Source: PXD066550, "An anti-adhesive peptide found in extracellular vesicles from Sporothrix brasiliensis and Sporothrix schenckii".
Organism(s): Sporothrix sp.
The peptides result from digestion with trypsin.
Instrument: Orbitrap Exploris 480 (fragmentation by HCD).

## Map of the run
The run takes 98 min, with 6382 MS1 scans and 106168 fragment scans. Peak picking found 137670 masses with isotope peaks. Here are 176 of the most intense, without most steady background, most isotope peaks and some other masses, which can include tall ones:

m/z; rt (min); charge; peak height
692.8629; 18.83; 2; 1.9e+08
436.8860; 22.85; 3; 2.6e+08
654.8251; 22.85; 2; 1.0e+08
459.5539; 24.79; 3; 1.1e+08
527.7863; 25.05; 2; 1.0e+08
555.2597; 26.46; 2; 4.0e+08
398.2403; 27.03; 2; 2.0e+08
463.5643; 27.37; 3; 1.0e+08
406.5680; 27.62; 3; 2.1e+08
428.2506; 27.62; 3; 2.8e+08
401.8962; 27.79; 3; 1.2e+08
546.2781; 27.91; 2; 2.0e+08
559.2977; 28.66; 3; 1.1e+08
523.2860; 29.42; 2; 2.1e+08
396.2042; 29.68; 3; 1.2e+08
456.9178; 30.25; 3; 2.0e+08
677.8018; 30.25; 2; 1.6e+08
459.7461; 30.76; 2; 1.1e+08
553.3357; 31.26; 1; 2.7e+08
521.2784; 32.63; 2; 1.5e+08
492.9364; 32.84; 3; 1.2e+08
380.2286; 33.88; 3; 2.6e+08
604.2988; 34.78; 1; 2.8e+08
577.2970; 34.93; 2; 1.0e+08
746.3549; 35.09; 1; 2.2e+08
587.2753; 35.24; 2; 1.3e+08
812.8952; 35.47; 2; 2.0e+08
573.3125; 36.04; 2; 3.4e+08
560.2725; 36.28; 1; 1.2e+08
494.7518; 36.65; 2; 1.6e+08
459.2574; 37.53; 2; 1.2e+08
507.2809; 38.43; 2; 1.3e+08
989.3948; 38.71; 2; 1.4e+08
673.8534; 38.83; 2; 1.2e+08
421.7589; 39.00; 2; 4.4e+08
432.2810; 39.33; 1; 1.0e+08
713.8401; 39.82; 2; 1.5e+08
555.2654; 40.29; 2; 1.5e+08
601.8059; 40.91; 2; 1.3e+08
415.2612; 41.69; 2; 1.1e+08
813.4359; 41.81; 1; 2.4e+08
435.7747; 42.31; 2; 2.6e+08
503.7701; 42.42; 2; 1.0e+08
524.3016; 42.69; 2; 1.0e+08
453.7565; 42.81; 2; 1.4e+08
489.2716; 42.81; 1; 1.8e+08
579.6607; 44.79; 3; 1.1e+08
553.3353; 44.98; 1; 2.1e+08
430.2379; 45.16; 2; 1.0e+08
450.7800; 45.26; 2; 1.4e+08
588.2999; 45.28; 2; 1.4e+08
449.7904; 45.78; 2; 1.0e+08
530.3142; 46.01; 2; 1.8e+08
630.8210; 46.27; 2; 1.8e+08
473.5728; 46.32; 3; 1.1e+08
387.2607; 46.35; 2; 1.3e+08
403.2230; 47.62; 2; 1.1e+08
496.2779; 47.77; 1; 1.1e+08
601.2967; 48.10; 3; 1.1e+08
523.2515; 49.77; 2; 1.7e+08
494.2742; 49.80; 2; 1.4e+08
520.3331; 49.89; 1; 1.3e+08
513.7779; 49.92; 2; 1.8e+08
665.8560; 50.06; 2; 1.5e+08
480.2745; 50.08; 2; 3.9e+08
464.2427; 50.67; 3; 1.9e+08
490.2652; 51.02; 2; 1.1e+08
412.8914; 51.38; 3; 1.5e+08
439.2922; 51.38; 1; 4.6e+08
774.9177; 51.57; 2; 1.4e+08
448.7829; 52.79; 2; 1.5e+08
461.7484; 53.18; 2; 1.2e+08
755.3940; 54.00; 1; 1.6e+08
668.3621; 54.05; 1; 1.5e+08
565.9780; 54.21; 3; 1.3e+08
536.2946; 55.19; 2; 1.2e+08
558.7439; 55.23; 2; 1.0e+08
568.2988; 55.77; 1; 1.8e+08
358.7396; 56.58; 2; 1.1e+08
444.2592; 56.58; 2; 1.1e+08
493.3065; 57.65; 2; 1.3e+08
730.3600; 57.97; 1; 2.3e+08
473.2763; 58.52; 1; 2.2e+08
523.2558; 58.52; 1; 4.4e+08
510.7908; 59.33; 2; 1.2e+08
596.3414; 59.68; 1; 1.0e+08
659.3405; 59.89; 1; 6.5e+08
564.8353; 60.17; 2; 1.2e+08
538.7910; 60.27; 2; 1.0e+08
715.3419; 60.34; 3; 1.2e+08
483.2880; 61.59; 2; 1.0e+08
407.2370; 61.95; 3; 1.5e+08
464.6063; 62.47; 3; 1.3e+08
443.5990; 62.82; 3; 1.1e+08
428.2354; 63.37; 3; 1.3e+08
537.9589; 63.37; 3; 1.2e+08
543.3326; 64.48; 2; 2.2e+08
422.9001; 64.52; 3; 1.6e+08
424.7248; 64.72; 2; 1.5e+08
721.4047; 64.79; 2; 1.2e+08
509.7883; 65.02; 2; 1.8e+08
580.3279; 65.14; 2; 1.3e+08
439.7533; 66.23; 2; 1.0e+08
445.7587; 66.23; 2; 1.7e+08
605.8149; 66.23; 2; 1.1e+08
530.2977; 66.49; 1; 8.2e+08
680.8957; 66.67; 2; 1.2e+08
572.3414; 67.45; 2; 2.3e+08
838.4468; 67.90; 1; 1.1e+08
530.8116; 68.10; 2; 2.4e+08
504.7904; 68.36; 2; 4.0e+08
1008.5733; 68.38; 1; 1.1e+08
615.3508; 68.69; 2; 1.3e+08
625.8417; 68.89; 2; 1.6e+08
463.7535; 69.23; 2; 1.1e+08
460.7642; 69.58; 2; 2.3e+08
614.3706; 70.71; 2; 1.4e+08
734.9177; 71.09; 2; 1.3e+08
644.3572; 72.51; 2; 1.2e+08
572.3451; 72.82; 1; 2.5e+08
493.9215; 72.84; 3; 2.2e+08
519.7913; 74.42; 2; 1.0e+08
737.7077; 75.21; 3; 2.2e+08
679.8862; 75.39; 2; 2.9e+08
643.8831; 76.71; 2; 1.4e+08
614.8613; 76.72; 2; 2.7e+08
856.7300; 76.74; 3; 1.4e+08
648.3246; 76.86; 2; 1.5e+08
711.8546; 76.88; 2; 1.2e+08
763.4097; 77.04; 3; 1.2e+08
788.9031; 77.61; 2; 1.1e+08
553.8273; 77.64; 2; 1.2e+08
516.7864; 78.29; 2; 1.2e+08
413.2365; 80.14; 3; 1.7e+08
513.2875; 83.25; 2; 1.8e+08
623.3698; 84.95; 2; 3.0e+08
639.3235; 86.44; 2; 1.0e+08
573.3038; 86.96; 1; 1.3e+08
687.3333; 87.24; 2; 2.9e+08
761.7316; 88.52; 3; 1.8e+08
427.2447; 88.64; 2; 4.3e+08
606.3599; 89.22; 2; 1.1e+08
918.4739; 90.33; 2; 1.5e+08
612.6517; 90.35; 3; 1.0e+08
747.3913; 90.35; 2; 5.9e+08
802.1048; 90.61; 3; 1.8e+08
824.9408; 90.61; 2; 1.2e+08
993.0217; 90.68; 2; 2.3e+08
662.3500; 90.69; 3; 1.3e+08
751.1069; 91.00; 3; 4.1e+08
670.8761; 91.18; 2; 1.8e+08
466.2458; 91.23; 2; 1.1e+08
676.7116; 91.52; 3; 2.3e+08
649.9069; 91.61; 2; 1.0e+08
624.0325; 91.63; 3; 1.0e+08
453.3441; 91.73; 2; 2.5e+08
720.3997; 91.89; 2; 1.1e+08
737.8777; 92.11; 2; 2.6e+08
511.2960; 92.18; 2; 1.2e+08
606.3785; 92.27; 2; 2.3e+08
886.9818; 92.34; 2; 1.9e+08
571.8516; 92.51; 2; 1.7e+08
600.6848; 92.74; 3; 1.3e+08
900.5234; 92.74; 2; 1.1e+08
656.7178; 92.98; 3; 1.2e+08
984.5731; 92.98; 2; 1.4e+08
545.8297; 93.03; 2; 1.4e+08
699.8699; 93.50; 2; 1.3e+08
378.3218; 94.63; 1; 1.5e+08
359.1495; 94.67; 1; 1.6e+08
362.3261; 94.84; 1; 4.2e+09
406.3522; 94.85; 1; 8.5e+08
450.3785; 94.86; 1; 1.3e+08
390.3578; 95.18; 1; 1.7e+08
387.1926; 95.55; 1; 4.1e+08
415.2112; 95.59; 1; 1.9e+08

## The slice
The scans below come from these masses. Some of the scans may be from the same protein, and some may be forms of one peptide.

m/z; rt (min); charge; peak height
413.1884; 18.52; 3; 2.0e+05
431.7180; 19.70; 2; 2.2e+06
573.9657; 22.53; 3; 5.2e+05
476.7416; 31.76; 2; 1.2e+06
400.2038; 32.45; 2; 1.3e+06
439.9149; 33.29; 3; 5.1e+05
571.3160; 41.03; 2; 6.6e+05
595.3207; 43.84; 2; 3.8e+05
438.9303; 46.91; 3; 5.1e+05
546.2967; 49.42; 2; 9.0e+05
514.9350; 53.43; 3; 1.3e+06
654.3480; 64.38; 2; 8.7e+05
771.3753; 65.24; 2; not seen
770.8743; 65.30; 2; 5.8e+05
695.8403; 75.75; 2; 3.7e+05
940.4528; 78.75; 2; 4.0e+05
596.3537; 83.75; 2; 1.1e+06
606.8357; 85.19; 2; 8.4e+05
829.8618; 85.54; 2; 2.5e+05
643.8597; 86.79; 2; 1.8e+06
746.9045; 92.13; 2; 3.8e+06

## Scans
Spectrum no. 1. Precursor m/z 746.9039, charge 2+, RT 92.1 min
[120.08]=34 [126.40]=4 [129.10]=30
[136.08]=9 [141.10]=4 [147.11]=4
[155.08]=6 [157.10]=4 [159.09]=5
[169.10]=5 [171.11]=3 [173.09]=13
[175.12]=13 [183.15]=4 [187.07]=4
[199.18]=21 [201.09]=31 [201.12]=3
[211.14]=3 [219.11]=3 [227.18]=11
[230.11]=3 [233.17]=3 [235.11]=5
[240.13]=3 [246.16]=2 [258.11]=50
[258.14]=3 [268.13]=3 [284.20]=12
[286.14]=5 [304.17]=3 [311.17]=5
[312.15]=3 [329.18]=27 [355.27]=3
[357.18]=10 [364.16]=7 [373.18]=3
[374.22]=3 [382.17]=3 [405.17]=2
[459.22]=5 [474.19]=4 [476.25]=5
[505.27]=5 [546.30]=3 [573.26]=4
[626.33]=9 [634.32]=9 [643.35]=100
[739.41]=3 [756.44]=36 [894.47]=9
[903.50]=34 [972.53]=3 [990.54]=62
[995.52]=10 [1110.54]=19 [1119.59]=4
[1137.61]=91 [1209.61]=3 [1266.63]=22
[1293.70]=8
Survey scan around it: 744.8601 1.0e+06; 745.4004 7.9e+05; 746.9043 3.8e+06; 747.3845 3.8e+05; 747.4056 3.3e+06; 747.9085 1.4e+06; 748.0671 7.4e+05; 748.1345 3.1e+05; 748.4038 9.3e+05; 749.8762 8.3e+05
Explained peaks:
y1: 175.12
y5: 505.27
y6: 634.32
y8: 894.47
y9: 995.52
y10: 1110.54
y11: 1209.61
y12: 1266.63
b2: 227.18
b3: 284.20
a2: 199.18
int ATG: 230.11
immonium F: 120.08
Proposed peptide: ILGVDTFIETATGR 0.99
From: Palmitoyltransferase (AKR1, A0ABP0CNV0, Sporothrix eucalyptigena)

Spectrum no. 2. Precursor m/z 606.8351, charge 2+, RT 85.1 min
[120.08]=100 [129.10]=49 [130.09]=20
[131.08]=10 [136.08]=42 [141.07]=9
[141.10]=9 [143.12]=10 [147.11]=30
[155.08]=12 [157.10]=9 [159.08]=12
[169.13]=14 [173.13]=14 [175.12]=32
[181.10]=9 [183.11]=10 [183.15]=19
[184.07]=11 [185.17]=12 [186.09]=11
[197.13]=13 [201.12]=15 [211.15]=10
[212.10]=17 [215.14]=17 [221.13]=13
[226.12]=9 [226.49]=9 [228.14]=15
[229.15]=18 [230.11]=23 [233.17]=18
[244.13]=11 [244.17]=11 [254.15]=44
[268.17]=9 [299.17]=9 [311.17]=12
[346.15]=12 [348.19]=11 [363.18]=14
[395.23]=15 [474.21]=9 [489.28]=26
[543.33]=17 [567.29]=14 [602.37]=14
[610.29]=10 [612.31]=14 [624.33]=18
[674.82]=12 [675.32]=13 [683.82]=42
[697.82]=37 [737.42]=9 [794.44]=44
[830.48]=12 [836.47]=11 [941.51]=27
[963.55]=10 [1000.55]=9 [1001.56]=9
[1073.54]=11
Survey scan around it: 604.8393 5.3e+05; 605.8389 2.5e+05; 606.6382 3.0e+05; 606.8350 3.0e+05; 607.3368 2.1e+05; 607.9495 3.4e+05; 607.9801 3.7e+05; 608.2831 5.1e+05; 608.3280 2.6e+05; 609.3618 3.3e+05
Explained peaks:
y1: 147.11
y3: 395.23
y5: 624.33
y6: 737.42
y7: 794.44
y8: 941.51
b2: 159.08
y1-H2O: 129.10
y1-NH3: 130.09
b2-H2O: 141.07
b3-H2O: 254.15
a2: 131.08
a3: 244.17
immonium F: 120.08
Proposed peptide: GTLFGITQFTK 0.99
From: glycerol kinase (GUT1_1, A0ABP0B119, Sporothrix eucalyptigena)

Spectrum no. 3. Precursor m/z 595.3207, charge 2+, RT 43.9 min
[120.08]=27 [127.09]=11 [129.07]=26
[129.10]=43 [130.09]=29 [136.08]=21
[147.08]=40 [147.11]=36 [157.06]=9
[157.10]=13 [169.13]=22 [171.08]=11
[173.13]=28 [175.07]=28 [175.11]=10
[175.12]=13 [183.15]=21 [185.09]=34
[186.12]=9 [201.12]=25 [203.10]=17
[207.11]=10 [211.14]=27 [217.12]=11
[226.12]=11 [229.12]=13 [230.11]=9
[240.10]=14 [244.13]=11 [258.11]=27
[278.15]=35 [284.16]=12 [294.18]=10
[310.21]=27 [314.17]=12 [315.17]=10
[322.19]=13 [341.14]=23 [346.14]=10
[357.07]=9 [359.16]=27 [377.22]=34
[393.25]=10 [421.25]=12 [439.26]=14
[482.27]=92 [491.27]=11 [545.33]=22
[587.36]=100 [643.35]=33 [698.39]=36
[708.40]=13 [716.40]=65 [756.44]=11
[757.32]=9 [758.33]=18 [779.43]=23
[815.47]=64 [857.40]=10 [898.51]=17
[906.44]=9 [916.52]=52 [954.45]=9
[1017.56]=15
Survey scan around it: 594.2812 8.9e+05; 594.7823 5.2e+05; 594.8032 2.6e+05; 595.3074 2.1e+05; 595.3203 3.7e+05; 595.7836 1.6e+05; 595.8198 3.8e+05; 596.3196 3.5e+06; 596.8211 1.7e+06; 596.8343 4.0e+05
Explained peaks:
y1: 175.12
y7: 643.35
y7++: 322.19
y8: 756.44
y10: 898.51
b3-NH3: 346.14
immonium Y: 136.08
Proposed peptide: QYAAIGGGSPIR 0.90
From: Ferrochelatase (HEM15, A0ABP0AQC5, Sporothrix eucalyptigena)

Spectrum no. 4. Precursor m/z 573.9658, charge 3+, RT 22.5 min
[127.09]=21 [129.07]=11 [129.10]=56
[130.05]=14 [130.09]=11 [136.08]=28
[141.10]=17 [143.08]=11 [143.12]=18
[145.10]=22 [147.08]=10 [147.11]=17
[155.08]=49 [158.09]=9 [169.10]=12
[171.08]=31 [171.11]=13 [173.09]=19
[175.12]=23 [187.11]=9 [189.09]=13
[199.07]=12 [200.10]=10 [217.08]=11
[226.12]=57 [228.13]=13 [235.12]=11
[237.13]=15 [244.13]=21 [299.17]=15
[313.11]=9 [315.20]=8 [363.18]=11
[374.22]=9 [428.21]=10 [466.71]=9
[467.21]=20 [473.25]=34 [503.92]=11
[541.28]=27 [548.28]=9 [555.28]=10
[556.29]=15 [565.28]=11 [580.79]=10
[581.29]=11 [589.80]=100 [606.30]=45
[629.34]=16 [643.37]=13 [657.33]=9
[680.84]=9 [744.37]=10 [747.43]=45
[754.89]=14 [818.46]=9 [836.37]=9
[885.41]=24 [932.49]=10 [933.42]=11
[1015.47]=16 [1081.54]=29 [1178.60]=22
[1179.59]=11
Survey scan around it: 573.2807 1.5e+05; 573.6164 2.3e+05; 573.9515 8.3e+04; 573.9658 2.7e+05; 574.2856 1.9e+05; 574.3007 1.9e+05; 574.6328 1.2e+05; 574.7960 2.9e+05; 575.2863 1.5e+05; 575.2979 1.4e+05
Explained peaks:
y1: 147.11
y8: 885.41
y10: 1081.54
y10++: 541.28
y11++: 589.80
b2: 173.09
b3: 244.13
b12: 1178.60
y1-H2O: 129.10
y1-NH3: 130.09
y11-H2O++: 580.79
y11-NH3++: 581.29
y13-NH3++: 680.84
b2-H2O: 155.08
b3-H2O: 226.12
b9-NH3: 818.46
a2: 145.10
int AVQ: 299.17
Proposed peptide: ATAVQAPPVTQNNHGSK 0.90
From: Ferrochelatase (HEM15, A0ABP0AQC5, Sporothrix eucalyptigena)

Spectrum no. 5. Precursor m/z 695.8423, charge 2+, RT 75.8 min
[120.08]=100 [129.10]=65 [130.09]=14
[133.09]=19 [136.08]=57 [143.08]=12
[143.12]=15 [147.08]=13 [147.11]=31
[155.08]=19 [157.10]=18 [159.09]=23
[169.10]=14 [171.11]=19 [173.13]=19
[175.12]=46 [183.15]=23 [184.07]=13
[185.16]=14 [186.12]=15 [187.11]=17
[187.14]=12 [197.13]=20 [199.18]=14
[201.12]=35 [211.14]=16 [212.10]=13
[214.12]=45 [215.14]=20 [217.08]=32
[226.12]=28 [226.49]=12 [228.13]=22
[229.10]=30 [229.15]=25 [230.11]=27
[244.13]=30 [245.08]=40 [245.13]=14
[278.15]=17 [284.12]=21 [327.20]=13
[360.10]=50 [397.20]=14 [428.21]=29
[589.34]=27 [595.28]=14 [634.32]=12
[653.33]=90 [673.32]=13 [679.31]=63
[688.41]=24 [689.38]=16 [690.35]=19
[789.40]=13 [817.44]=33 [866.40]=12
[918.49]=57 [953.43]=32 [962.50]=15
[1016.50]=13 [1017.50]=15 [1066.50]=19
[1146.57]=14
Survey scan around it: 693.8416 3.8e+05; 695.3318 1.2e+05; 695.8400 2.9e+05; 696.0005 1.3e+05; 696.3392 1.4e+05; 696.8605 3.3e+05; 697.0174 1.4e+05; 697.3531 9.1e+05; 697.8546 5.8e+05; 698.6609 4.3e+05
Explained peaks:
y1: 175.12
y5: 589.34
y6: 688.41
y7: 817.44
y8: 918.49
b2: 245.08
b3: 360.10
a2: 217.08
Proposed peptide: DEDLTEVAETLR 0.99
From: Mitochondrial aldehyde dehydrogenase (ALD2_1, A0ABP0BSY5, Sporothrix eucalyptigena)

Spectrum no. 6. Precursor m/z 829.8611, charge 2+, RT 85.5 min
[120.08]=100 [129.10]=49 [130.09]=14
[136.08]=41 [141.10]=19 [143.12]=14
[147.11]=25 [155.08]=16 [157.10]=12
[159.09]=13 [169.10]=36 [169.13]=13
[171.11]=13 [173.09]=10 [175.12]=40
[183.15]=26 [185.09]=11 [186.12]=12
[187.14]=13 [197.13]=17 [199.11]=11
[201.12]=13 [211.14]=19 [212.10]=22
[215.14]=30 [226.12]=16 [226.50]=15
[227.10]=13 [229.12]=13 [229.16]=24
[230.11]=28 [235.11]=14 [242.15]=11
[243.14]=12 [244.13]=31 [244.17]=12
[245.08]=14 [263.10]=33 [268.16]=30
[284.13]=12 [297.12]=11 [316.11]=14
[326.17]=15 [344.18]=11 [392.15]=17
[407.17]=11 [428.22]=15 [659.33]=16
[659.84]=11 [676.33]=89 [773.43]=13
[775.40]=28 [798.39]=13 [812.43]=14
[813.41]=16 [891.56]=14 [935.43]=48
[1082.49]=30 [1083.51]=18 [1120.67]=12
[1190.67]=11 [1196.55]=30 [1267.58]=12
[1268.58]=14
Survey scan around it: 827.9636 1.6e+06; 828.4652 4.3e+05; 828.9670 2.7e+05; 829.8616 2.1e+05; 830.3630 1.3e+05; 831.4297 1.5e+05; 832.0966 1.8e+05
Explained peaks:
y1: 175.12
y5: 676.33
y6: 775.40
y7: 935.43
y8: 1082.49
y9: 1196.55
y10: 1267.58
b2: 263.10
b3: 392.15
a2: 235.11
int DEA: 316.11
int FC(cam)V: 407.17
immonium F: 120.08
y10 13C: 1268.58
Proposed peptide: FDEANFC(cam)VPC(cam)MIR 0.99
From: Palmitoyltransferase (AKR1, A0ABP0CNV0, Sporothrix eucalyptigena)

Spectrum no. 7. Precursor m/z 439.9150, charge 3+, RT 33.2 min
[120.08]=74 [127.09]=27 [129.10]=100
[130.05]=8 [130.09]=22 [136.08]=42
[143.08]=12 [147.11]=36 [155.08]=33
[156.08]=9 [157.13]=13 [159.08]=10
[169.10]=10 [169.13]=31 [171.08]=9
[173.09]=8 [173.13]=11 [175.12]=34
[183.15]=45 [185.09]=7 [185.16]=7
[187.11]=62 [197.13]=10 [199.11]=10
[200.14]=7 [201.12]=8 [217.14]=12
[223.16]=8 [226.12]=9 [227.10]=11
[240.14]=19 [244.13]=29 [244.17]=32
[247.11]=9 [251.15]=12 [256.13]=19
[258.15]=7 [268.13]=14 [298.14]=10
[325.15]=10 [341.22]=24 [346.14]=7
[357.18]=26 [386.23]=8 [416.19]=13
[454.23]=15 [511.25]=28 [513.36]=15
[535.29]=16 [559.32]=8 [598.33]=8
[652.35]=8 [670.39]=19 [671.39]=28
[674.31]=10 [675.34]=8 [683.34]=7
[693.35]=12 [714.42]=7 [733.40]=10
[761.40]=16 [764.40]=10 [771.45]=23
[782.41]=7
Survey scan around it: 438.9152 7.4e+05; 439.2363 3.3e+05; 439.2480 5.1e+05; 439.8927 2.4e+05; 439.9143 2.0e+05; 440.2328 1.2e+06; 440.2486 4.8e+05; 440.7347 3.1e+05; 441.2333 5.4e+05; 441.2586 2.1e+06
Explained peaks:
y1: 147.11
y4: 513.36
y7: 714.42
y8: 771.45
y8++: 386.23
y1-H2O: 129.10
y1-NH3: 130.09
y3-NH3++: 200.14
b3-NH3: 346.14
b4-H2O: 416.19
immonium Y: 136.08
Proposed peptide: QYAAIGGGSPIRK 0.90
From: Ferrochelatase (HEM15, A0ABP0AQC5, Sporothrix eucalyptigena)

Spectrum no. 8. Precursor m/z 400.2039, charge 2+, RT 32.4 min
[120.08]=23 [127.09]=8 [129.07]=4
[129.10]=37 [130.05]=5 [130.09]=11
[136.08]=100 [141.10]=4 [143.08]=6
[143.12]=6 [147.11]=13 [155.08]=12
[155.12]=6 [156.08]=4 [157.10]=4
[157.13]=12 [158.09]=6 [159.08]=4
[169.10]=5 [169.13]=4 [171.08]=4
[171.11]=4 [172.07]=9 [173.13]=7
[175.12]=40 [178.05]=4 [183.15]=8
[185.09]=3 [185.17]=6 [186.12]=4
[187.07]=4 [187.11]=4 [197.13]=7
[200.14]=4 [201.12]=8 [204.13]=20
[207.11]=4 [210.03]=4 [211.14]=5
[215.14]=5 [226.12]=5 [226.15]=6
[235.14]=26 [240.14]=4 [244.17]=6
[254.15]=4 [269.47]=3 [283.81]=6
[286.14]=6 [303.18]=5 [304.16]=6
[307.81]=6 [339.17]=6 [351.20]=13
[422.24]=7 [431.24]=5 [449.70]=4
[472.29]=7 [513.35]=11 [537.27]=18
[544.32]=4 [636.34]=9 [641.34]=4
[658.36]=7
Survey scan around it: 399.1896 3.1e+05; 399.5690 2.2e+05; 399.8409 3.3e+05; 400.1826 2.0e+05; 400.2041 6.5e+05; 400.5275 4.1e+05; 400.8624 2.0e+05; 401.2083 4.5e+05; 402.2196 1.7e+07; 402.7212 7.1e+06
Explained peaks:
y1: 147.11
y2: 204.13
y3: 351.20
y4: 422.24
y5: 537.27
y6: 636.34
y1-H2O: 129.10
y1-NH3: 130.09
y2-H2O: 186.12
y2-NH3: 187.11
a2: 235.14
int DA-CO: 159.08
int DA: 187.07
int VDA: 286.14
immonium F: 120.08
immonium Y: 136.08
Proposed peptide: YVDAFGK 0.99
From: Synaptotagmin-like protein 2 (SLP2, A0ABP0AUI6, Sporothrix eucalyptigena)

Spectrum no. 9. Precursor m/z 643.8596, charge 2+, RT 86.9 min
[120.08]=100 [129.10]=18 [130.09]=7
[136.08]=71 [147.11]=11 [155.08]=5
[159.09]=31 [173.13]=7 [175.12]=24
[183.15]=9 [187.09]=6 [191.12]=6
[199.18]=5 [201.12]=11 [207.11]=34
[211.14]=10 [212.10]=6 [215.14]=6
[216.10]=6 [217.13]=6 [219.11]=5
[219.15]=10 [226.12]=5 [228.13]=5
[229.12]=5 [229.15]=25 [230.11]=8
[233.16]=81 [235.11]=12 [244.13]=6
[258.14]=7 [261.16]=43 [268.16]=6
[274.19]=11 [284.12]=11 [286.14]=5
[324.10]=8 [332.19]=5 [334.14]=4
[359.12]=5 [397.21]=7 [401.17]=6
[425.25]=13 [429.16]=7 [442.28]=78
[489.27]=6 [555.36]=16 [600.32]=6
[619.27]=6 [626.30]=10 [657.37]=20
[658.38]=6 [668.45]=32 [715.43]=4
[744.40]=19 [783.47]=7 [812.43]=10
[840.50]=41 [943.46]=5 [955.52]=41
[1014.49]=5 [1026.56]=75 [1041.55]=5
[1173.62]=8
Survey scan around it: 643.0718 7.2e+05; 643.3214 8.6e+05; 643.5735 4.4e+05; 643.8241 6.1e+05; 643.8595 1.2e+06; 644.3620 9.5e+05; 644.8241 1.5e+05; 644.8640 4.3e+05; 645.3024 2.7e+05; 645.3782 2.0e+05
Explained peaks:
y1: 175.12
y4: 442.28
y5: 555.36
y6: 668.45
y7: 783.47
y8: 840.50
y9: 955.52
y10: 1026.56
y11: 1173.62
b2: 261.16
b3: 332.19
b6: 619.27
y4-NH3: 425.25
a2: 233.16
int IP-CO: 183.15
int FA-CO: 191.12
int DL-CO: 201.12
int IP: 211.14
int FA: 219.11
int DL: 229.12
int PLG: 268.16
int GDL: 286.14
int FAD: 334.14
int ADGD: 359.12
int DGDL: 401.17
immonium F: 120.08
Proposed peptide: LFADGDLIPLGR 0.99
From: Ferrochelatase (HEM15, A0ABP0AQC5, Sporothrix eucalyptigena)

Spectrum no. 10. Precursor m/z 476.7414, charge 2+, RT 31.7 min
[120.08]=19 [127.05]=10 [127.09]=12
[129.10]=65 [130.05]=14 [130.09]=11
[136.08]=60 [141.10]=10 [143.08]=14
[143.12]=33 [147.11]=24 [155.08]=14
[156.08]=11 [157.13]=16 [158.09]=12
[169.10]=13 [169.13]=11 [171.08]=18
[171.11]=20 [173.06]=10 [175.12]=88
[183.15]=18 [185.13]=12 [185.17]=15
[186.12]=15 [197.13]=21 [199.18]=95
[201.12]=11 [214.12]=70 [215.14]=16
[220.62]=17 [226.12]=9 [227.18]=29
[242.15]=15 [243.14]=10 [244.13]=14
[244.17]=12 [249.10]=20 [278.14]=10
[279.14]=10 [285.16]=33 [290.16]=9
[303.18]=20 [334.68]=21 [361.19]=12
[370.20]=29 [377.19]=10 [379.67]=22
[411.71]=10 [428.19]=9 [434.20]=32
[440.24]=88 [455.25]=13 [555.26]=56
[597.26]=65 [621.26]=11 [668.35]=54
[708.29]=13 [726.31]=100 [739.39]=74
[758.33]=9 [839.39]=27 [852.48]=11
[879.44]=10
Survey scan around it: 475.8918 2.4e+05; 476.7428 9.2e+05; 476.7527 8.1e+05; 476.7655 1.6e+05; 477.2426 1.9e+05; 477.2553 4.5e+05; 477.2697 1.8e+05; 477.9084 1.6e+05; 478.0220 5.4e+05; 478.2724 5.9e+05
Explained peaks:
y1: 175.12
y4: 434.20
y5: 597.26
y6: 726.31
y7: 839.39
b2: 227.18
y1-NH3: 158.09
y6-H2O: 708.29
a2: 199.18
immonium Y: 136.08
Proposed peptide: LLEYGSDR 0.90
From: Palmitoyltransferase (AKR1, A0ABP0CNV0, Sporothrix eucalyptigena)

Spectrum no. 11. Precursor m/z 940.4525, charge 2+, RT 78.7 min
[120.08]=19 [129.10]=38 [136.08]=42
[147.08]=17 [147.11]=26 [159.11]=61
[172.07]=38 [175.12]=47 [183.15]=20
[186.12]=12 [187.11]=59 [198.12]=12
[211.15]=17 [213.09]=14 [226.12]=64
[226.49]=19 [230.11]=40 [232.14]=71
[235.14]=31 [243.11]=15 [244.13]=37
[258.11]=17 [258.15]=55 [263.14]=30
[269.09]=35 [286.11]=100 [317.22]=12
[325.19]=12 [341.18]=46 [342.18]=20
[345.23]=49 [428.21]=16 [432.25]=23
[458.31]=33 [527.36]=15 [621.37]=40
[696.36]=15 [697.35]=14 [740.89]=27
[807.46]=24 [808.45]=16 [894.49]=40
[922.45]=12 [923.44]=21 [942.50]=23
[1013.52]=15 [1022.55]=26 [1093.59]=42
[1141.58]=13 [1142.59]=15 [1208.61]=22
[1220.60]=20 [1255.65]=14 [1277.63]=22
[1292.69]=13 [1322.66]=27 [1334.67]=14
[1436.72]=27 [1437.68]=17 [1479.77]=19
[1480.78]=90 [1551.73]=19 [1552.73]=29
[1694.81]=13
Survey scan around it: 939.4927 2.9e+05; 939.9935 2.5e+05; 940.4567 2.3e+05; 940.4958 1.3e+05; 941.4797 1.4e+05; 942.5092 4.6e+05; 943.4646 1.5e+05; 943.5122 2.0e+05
Explained peaks:
y1: 175.12
y2: 232.14
y3: 345.23
y4: 458.31
y5: 621.37
y6: 807.46
y7: 894.49
y8: 1022.55
y9: 1093.59
y10: 1208.61
y11: 1322.66
y12: 1436.72
y13: 1551.73
b2: 187.11
b3: 258.15
a2: 159.11
int AAD: 258.11
immonium Y: 136.08
y13 13C: 1552.73
Proposed peptide: SVAADNNDAQSWYLLGR 0.99
From: Glucose repression mediator protein (SSN6, A0ABP0DS39, Sporothrix epigloea)

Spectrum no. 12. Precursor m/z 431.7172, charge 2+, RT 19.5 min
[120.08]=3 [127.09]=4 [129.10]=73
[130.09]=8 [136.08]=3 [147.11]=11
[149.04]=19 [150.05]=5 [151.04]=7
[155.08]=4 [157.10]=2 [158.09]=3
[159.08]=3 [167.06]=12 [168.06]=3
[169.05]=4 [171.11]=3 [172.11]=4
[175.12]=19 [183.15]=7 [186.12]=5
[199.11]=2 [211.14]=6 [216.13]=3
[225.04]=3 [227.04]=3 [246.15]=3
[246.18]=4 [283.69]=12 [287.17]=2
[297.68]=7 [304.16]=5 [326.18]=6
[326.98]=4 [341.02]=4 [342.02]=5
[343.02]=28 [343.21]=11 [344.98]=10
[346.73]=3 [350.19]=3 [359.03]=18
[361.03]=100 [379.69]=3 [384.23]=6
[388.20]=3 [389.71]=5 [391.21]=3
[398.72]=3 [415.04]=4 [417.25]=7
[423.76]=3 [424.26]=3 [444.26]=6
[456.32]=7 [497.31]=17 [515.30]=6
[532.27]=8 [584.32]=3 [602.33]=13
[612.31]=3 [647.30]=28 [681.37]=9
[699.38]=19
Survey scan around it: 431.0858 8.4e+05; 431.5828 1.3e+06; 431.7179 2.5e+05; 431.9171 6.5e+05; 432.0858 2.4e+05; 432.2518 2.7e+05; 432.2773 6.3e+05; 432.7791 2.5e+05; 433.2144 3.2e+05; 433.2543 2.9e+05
Explained peaks:
y1: 175.12
y3: 417.25
y4: 532.27
y5: 647.30
b2: 216.13
y1-NH3: 158.09
b2-NH3: 199.11
Proposed peptide: KSDDEIR 0.65
From: Major facilitator superfamily transporter (SEUCBS140593_004263, A0ABP0BLJ0, Sporothrix eucalyptigena), if the peptide is right

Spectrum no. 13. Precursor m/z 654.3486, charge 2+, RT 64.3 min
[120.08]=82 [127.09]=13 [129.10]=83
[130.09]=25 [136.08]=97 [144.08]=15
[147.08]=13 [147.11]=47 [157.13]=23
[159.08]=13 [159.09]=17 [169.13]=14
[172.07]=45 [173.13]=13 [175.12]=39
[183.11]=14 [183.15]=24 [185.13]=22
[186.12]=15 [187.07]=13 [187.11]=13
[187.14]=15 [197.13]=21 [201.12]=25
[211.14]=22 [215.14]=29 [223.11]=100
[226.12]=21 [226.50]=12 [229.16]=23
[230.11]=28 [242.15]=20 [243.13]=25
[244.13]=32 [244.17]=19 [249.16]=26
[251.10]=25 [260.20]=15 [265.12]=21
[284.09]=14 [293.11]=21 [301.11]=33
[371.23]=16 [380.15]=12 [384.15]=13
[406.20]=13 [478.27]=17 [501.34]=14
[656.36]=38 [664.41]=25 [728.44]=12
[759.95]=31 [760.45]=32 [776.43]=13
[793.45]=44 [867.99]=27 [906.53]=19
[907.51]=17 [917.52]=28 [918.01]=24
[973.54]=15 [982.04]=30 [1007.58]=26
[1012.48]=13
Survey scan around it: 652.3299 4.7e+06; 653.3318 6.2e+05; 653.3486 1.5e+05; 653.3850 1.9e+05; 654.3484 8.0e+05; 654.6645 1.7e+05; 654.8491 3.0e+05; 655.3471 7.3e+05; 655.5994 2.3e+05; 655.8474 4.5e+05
Explained peaks:
y1: 147.11
y2: 260.20
y4: 501.34
y5: 664.41
y6: 793.45
y7: 906.53
y8: 1007.58
b2: 172.07
b3: 301.11
y1-H2O: 129.10
y1-NH3: 130.09
y3-NH3: 371.23
y6-NH3: 776.43
b3-NH3: 284.09
b4-H2O: 384.15
a2: 144.08
int IEY: 406.20
immonium Y: 136.08
Proposed peptide: NGETIEYLQIK 0.99
From: Ubiquitin ligase (Cullin) of SCF (CDC53, A0ABP0B8C4, Sporothrix eucalyptigena)

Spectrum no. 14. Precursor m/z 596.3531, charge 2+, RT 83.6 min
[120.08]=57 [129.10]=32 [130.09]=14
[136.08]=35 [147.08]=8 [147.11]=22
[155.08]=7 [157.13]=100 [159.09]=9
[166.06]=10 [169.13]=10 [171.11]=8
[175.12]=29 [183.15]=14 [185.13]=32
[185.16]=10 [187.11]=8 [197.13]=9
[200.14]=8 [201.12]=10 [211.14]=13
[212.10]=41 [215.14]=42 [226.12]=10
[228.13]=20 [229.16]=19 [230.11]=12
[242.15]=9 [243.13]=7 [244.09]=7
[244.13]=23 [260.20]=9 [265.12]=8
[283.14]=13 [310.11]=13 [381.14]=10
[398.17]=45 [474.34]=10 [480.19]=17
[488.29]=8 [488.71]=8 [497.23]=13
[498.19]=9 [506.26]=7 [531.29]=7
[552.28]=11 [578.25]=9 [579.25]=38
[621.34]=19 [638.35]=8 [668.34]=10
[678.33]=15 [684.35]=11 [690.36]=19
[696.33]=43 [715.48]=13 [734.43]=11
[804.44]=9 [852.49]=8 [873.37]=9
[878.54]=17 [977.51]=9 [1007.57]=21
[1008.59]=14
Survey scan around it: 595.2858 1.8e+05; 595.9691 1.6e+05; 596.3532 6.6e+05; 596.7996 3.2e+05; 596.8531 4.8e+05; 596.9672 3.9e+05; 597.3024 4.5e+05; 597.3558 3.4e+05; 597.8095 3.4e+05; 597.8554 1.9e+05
Explained peaks:
y1: 147.11
y2: 260.20
y6: 715.48
y7: 878.54
b2: 185.13
y1-H2O: 129.10
y1-NH3: 130.09
a2: 157.13
int YLQT: 506.26
immonium Y: 136.08
Proposed peptide: AIEYLQTILK 0.99
From: Glucose repression mediator protein (SSN6, A0ABP0DS39, Sporothrix epigloea)

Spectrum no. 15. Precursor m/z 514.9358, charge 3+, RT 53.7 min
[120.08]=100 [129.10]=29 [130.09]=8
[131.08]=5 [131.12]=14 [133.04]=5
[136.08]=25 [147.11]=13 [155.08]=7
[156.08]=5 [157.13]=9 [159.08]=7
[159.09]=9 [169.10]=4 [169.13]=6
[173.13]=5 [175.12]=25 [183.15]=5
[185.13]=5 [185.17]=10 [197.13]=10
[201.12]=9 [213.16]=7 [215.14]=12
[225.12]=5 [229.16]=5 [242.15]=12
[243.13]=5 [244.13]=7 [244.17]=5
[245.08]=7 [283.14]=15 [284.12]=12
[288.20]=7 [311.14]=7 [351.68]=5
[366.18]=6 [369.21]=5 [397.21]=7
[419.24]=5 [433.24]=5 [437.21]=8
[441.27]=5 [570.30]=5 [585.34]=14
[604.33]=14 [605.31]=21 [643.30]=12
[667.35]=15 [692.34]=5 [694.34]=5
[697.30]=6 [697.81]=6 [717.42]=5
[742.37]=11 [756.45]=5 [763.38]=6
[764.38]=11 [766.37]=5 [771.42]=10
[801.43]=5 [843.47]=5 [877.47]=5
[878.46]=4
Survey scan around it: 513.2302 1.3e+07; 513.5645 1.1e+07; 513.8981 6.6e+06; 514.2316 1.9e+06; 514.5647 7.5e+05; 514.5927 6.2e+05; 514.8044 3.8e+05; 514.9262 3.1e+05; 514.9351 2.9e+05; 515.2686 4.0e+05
Explained peaks:
y1: 175.12
y5: 643.30
y6: 742.37
b3: 366.18
b4: 437.21
b7++: 351.68
b8: 801.43
a2: 201.12
Proposed peptide: DIHAPAPVVEAMHR 0.99
From: Synaptotagmin-like protein 2 (SLP2, A0ABP0AUI6, Sporothrix eucalyptigena)

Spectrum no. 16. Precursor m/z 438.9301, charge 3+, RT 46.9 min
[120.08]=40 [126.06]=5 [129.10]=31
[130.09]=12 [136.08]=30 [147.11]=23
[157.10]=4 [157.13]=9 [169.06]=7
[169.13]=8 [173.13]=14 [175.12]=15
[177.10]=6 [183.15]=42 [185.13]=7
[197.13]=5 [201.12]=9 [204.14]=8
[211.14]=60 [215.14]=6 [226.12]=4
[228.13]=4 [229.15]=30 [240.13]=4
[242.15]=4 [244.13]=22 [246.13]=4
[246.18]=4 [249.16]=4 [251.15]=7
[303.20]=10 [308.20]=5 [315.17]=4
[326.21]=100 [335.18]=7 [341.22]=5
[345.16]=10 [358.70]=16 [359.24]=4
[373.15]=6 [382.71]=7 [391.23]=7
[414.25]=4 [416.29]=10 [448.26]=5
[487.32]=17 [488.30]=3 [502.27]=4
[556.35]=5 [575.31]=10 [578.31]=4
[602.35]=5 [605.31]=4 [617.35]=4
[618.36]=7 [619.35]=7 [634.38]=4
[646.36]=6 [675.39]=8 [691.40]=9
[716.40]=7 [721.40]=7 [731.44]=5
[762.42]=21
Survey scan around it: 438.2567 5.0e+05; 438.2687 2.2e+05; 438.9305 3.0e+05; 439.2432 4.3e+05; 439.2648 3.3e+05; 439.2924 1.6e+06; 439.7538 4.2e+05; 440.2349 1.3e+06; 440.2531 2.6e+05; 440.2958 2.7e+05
Explained peaks:
y1: 175.12
y3: 359.24
y5: 575.31
y6: 646.36
b5: 556.35
b8++: 414.25
y6-NH3++: 315.17
b2-NH3: 240.13
b2-H2O++: 120.08
b6-H2O++: 326.21
Proposed peptide: KQSVILASEALR 0.98
From: Synaptotagmin-like protein 2 (SLP2, A0ABP0AUI6, Sporothrix eucalyptigena)

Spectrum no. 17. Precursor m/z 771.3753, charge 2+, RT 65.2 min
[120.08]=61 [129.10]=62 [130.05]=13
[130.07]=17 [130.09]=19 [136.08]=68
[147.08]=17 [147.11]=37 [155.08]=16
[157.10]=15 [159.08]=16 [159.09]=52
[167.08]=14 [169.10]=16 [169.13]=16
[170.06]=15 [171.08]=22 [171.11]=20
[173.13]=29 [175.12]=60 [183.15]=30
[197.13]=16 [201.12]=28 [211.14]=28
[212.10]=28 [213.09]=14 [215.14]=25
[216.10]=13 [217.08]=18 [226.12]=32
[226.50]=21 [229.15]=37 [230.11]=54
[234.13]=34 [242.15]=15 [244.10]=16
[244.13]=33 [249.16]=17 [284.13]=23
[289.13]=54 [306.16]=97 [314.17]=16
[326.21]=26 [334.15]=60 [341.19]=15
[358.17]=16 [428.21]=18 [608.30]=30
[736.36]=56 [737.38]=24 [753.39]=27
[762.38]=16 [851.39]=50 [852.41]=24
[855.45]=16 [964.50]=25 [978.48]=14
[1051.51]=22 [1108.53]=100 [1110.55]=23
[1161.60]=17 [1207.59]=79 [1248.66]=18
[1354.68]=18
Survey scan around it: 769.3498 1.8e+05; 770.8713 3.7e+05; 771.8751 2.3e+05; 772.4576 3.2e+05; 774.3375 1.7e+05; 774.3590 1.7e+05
Explained peaks:
y1: 175.12
y6: 608.30
y7: 736.36
y8: 851.39
y10: 1051.51
y11: 1108.53
y12: 1207.59
y13: 1354.68
b2: 334.15
a2: 306.16
int VGS-H2O: 226.12
int VGS: 244.13
immonium F: 120.08
immonium W: 159.09
Proposed peptide: WFVGSIDQGTTSSR at M+1 0.99
From: glycerol kinase (GUT1_1, A0ABP0B119, Sporothrix eucalyptigena)

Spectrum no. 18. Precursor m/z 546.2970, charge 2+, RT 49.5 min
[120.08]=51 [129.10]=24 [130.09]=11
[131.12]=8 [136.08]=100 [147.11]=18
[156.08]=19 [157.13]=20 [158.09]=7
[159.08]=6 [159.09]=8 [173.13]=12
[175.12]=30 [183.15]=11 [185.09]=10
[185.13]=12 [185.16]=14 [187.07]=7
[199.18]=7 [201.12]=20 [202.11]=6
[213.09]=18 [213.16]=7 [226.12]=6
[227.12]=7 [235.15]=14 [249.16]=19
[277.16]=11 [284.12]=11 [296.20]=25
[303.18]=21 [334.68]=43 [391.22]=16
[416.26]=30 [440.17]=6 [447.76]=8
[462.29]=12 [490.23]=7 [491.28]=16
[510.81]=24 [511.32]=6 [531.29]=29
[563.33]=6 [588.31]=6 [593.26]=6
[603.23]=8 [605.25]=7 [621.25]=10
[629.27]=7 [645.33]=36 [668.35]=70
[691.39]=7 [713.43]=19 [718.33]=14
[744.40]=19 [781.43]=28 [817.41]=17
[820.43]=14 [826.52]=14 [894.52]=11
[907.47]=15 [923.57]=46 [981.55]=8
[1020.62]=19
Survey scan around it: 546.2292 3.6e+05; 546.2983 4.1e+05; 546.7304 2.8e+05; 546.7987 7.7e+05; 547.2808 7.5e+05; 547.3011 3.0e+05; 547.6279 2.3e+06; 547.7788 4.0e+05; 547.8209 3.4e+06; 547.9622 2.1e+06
Explained peaks:
y1: 175.12
y2: 303.18
y4: 531.29
y5: 588.31
y6: 645.33
y7: 744.40
y8: 907.47
b2: 185.13
y1-NH3: 158.09
a2: 157.13
immonium Y: 136.08
Proposed peptide: ALYVGGLDQR 0.98
From: E3 ubiquitin-protein ligase pub1 (PUB1, A0ABP0BYC7, Sporothrix eucalyptigena)

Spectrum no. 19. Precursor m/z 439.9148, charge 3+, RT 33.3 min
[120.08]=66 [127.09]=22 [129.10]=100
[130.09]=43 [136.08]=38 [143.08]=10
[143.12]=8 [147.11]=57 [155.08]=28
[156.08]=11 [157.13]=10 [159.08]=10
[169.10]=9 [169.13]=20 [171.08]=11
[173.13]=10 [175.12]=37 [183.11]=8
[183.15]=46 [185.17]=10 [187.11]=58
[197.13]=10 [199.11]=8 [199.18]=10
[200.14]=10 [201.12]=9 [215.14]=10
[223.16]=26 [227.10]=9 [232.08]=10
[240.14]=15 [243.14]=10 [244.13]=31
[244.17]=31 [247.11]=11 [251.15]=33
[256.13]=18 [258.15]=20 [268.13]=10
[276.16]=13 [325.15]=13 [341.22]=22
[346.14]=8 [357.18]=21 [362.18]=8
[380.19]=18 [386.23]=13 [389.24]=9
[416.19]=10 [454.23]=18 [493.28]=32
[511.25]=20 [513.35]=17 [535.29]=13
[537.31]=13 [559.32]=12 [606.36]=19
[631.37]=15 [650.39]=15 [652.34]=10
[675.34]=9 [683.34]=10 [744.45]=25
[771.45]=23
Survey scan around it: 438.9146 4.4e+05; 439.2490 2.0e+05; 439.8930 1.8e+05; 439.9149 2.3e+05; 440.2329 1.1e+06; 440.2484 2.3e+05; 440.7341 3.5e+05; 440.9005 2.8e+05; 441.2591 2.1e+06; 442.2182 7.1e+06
The same precursor as scan 7 and at about the same time. Shared peaks include that scan's y1, y4, y8 and y8++.
Explained peaks:
y1: 147.11
y4: 513.35
y8: 771.45
y8++: 386.23
y1-H2O: 129.10
y1-NH3: 130.09
y3-NH3++: 200.14
b3-NH3: 346.14
b4-H2O: 416.19
immonium Y: 136.08
Proposed peptide: QYAAIGGGSPIRK 0.90
From: Ferrochelatase (HEM15, A0ABP0AQC5, Sporothrix eucalyptigena)

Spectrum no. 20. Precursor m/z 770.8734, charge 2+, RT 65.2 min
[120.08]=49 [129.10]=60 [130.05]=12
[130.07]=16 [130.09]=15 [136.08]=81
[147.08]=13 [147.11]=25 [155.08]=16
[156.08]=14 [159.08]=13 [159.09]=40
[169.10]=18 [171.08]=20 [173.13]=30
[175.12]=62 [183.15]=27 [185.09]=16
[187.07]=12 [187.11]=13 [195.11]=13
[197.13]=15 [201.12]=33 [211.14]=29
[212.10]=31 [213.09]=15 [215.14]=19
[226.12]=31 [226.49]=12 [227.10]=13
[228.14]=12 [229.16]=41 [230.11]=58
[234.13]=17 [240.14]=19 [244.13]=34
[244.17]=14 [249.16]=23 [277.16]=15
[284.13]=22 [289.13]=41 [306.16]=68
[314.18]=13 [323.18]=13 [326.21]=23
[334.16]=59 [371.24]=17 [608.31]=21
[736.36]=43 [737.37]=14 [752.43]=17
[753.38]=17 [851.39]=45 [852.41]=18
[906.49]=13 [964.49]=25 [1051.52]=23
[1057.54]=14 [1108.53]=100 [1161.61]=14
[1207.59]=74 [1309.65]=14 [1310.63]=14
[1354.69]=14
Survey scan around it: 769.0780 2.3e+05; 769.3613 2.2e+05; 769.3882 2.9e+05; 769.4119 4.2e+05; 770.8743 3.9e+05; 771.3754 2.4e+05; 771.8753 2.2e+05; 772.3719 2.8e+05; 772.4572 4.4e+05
Explained peaks:
y1: 175.12
y6: 608.31
y7: 736.36
y8: 851.39
y9: 964.49
y11: 1108.53
y12: 1207.59
b2: 334.16
a2: 306.16
int VGS-H2O: 226.12
int VGS: 244.13
immonium F: 120.08
immonium W: 159.09
Proposed peptide: WFVGSIDQGTTSSR 0.99
From: glycerol kinase (GUT1_1, A0ABP0B119, Sporothrix eucalyptigena)

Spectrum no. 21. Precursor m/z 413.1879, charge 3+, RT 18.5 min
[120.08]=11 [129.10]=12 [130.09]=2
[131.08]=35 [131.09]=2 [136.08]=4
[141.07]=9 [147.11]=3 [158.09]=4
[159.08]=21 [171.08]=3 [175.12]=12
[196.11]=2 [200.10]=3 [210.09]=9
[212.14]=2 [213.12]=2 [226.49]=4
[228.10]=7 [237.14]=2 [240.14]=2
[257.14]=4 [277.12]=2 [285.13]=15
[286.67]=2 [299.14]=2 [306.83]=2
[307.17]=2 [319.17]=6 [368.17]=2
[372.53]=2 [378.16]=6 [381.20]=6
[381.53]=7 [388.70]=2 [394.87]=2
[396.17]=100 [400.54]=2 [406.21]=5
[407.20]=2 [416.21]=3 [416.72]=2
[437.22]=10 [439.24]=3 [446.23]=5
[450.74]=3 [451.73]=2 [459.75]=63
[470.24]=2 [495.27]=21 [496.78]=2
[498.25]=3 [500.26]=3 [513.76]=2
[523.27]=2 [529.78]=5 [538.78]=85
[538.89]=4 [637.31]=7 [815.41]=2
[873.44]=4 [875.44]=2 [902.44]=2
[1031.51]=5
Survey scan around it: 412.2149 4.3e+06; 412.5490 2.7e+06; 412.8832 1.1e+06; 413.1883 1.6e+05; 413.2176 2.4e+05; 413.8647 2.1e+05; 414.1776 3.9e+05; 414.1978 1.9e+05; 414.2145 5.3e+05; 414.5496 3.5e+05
Explained peaks: no ion series assigned
Proposed peptide: unassigned

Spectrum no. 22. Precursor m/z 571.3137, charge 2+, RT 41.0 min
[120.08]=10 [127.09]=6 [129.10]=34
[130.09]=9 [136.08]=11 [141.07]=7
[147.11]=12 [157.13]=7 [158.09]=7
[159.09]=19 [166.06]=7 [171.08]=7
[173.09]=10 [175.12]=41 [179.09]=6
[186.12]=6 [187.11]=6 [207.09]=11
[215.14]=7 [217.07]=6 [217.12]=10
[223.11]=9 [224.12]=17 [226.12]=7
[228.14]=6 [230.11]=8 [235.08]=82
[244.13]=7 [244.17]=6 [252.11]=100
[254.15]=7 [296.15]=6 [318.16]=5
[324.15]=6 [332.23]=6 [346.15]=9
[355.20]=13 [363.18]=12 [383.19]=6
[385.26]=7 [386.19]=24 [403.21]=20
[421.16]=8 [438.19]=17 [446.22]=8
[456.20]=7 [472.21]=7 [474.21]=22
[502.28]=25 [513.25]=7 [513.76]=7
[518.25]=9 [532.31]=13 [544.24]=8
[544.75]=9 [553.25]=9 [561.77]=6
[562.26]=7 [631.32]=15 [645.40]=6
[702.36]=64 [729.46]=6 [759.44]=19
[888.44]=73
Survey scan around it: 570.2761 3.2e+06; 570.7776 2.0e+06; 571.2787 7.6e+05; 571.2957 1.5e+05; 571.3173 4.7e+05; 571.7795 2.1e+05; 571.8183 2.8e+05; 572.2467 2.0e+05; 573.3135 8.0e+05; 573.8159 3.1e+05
Explained peaks:
y1: 147.11
y3: 332.23
y5: 532.31
y6: 645.40
y7: 759.44
b4: 383.19
y1-H2O: 129.10
y1-NH3: 130.09
a2: 171.08
a4: 355.20
Proposed peptide: (pyro)-QSAINIAEGKK 0.90
From: Synaptotagmin-like protein 2 (SLP2, A0ABP0AUI6, Sporothrix eucalyptigena)

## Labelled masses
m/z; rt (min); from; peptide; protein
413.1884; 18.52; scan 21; unassigned; -
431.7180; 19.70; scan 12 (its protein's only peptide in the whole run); KSDDEIR (uncertain); Major facilitator superfamily transporter (A0ABP0BLJ0), if the peptide is right (rests on one peptide)
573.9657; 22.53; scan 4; ATAVQAPPVTQNNHGSK; HEM15
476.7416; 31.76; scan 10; LLEYGSDR; AKR1
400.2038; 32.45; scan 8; YVDAFGK; SLP2
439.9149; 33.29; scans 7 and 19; QYAAIGGGSPIRK; HEM15
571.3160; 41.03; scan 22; (pyro)-QSAINIAEGKK; SLP2
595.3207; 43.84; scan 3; QYAAIGGGSPIR; HEM15
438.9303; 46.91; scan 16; KQSVILASEALR; SLP2
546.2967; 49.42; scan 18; ALYVGGLDQR; PUB1
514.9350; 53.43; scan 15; DIHAPAPVVEAMHR; SLP2
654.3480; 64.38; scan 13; NGETIEYLQIK; CDC53
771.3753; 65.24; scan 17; WFVGSIDQGTTSSR at M+1; glycerol kinase (A0ABP0B119)
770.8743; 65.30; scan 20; WFVGSIDQGTTSSR; glycerol kinase (A0ABP0B119)
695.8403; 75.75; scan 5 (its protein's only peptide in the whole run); DEDLTEVAETLR; Mitochondrial aldehyde dehydrogenase (A0ABP0BSY5) (rests on one peptide)
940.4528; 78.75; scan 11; SVAADNNDAQSWYLLGR; SSN6
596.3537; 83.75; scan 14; AIEYLQTILK; SSN6
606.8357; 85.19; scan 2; GTLFGITQFTK; glycerol kinase (A0ABP0B119)
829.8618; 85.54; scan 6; FDEANFC(cam)VPC(cam)MIR; AKR1
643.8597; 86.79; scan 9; LFADGDLIPLGR; HEM15
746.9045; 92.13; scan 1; ILGVDTFIETATGR; AKR1

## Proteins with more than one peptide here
- Scans 1, 6 and 10: 3 peptides of Palmitoyltransferase (AKR1, A0ABP0CNV0, Sporothrix eucalyptigena). These scans cover residues 236-243, 473-485 and 674-687 of its 768 residues.
- Scans 2, 17 and 20: 2 peptides of glycerol kinase (GUT1_1, A0ABP0B119, Sporothrix eucalyptigena). These scans cover residues 66-79 and 439-449 of its 619 residues.
- Scans 3, 4, 7, 9 and 19: 4 peptides of Ferrochelatase (HEM15, A0ABP0AQC5, Sporothrix eucalyptigena). These scans cover residues 37-53, 79-90 and 110-122 of its 432 residues.
- Scans 8, 15, 16 and 22: 4 peptides of Synaptotagmin-like protein 2 (SLP2, A0ABP0AUI6, Sporothrix eucalyptigena). These scans cover residues 247-260, 280-301 and 352-358 of its 452 residues.
- Scans 11 and 14: 2 peptides of Glucose repression mediator protein (SSN6, A0ABP0DS39, Sporothrix epigloea). These scans cover residues 98-107 and 287-303 of its 891 residues.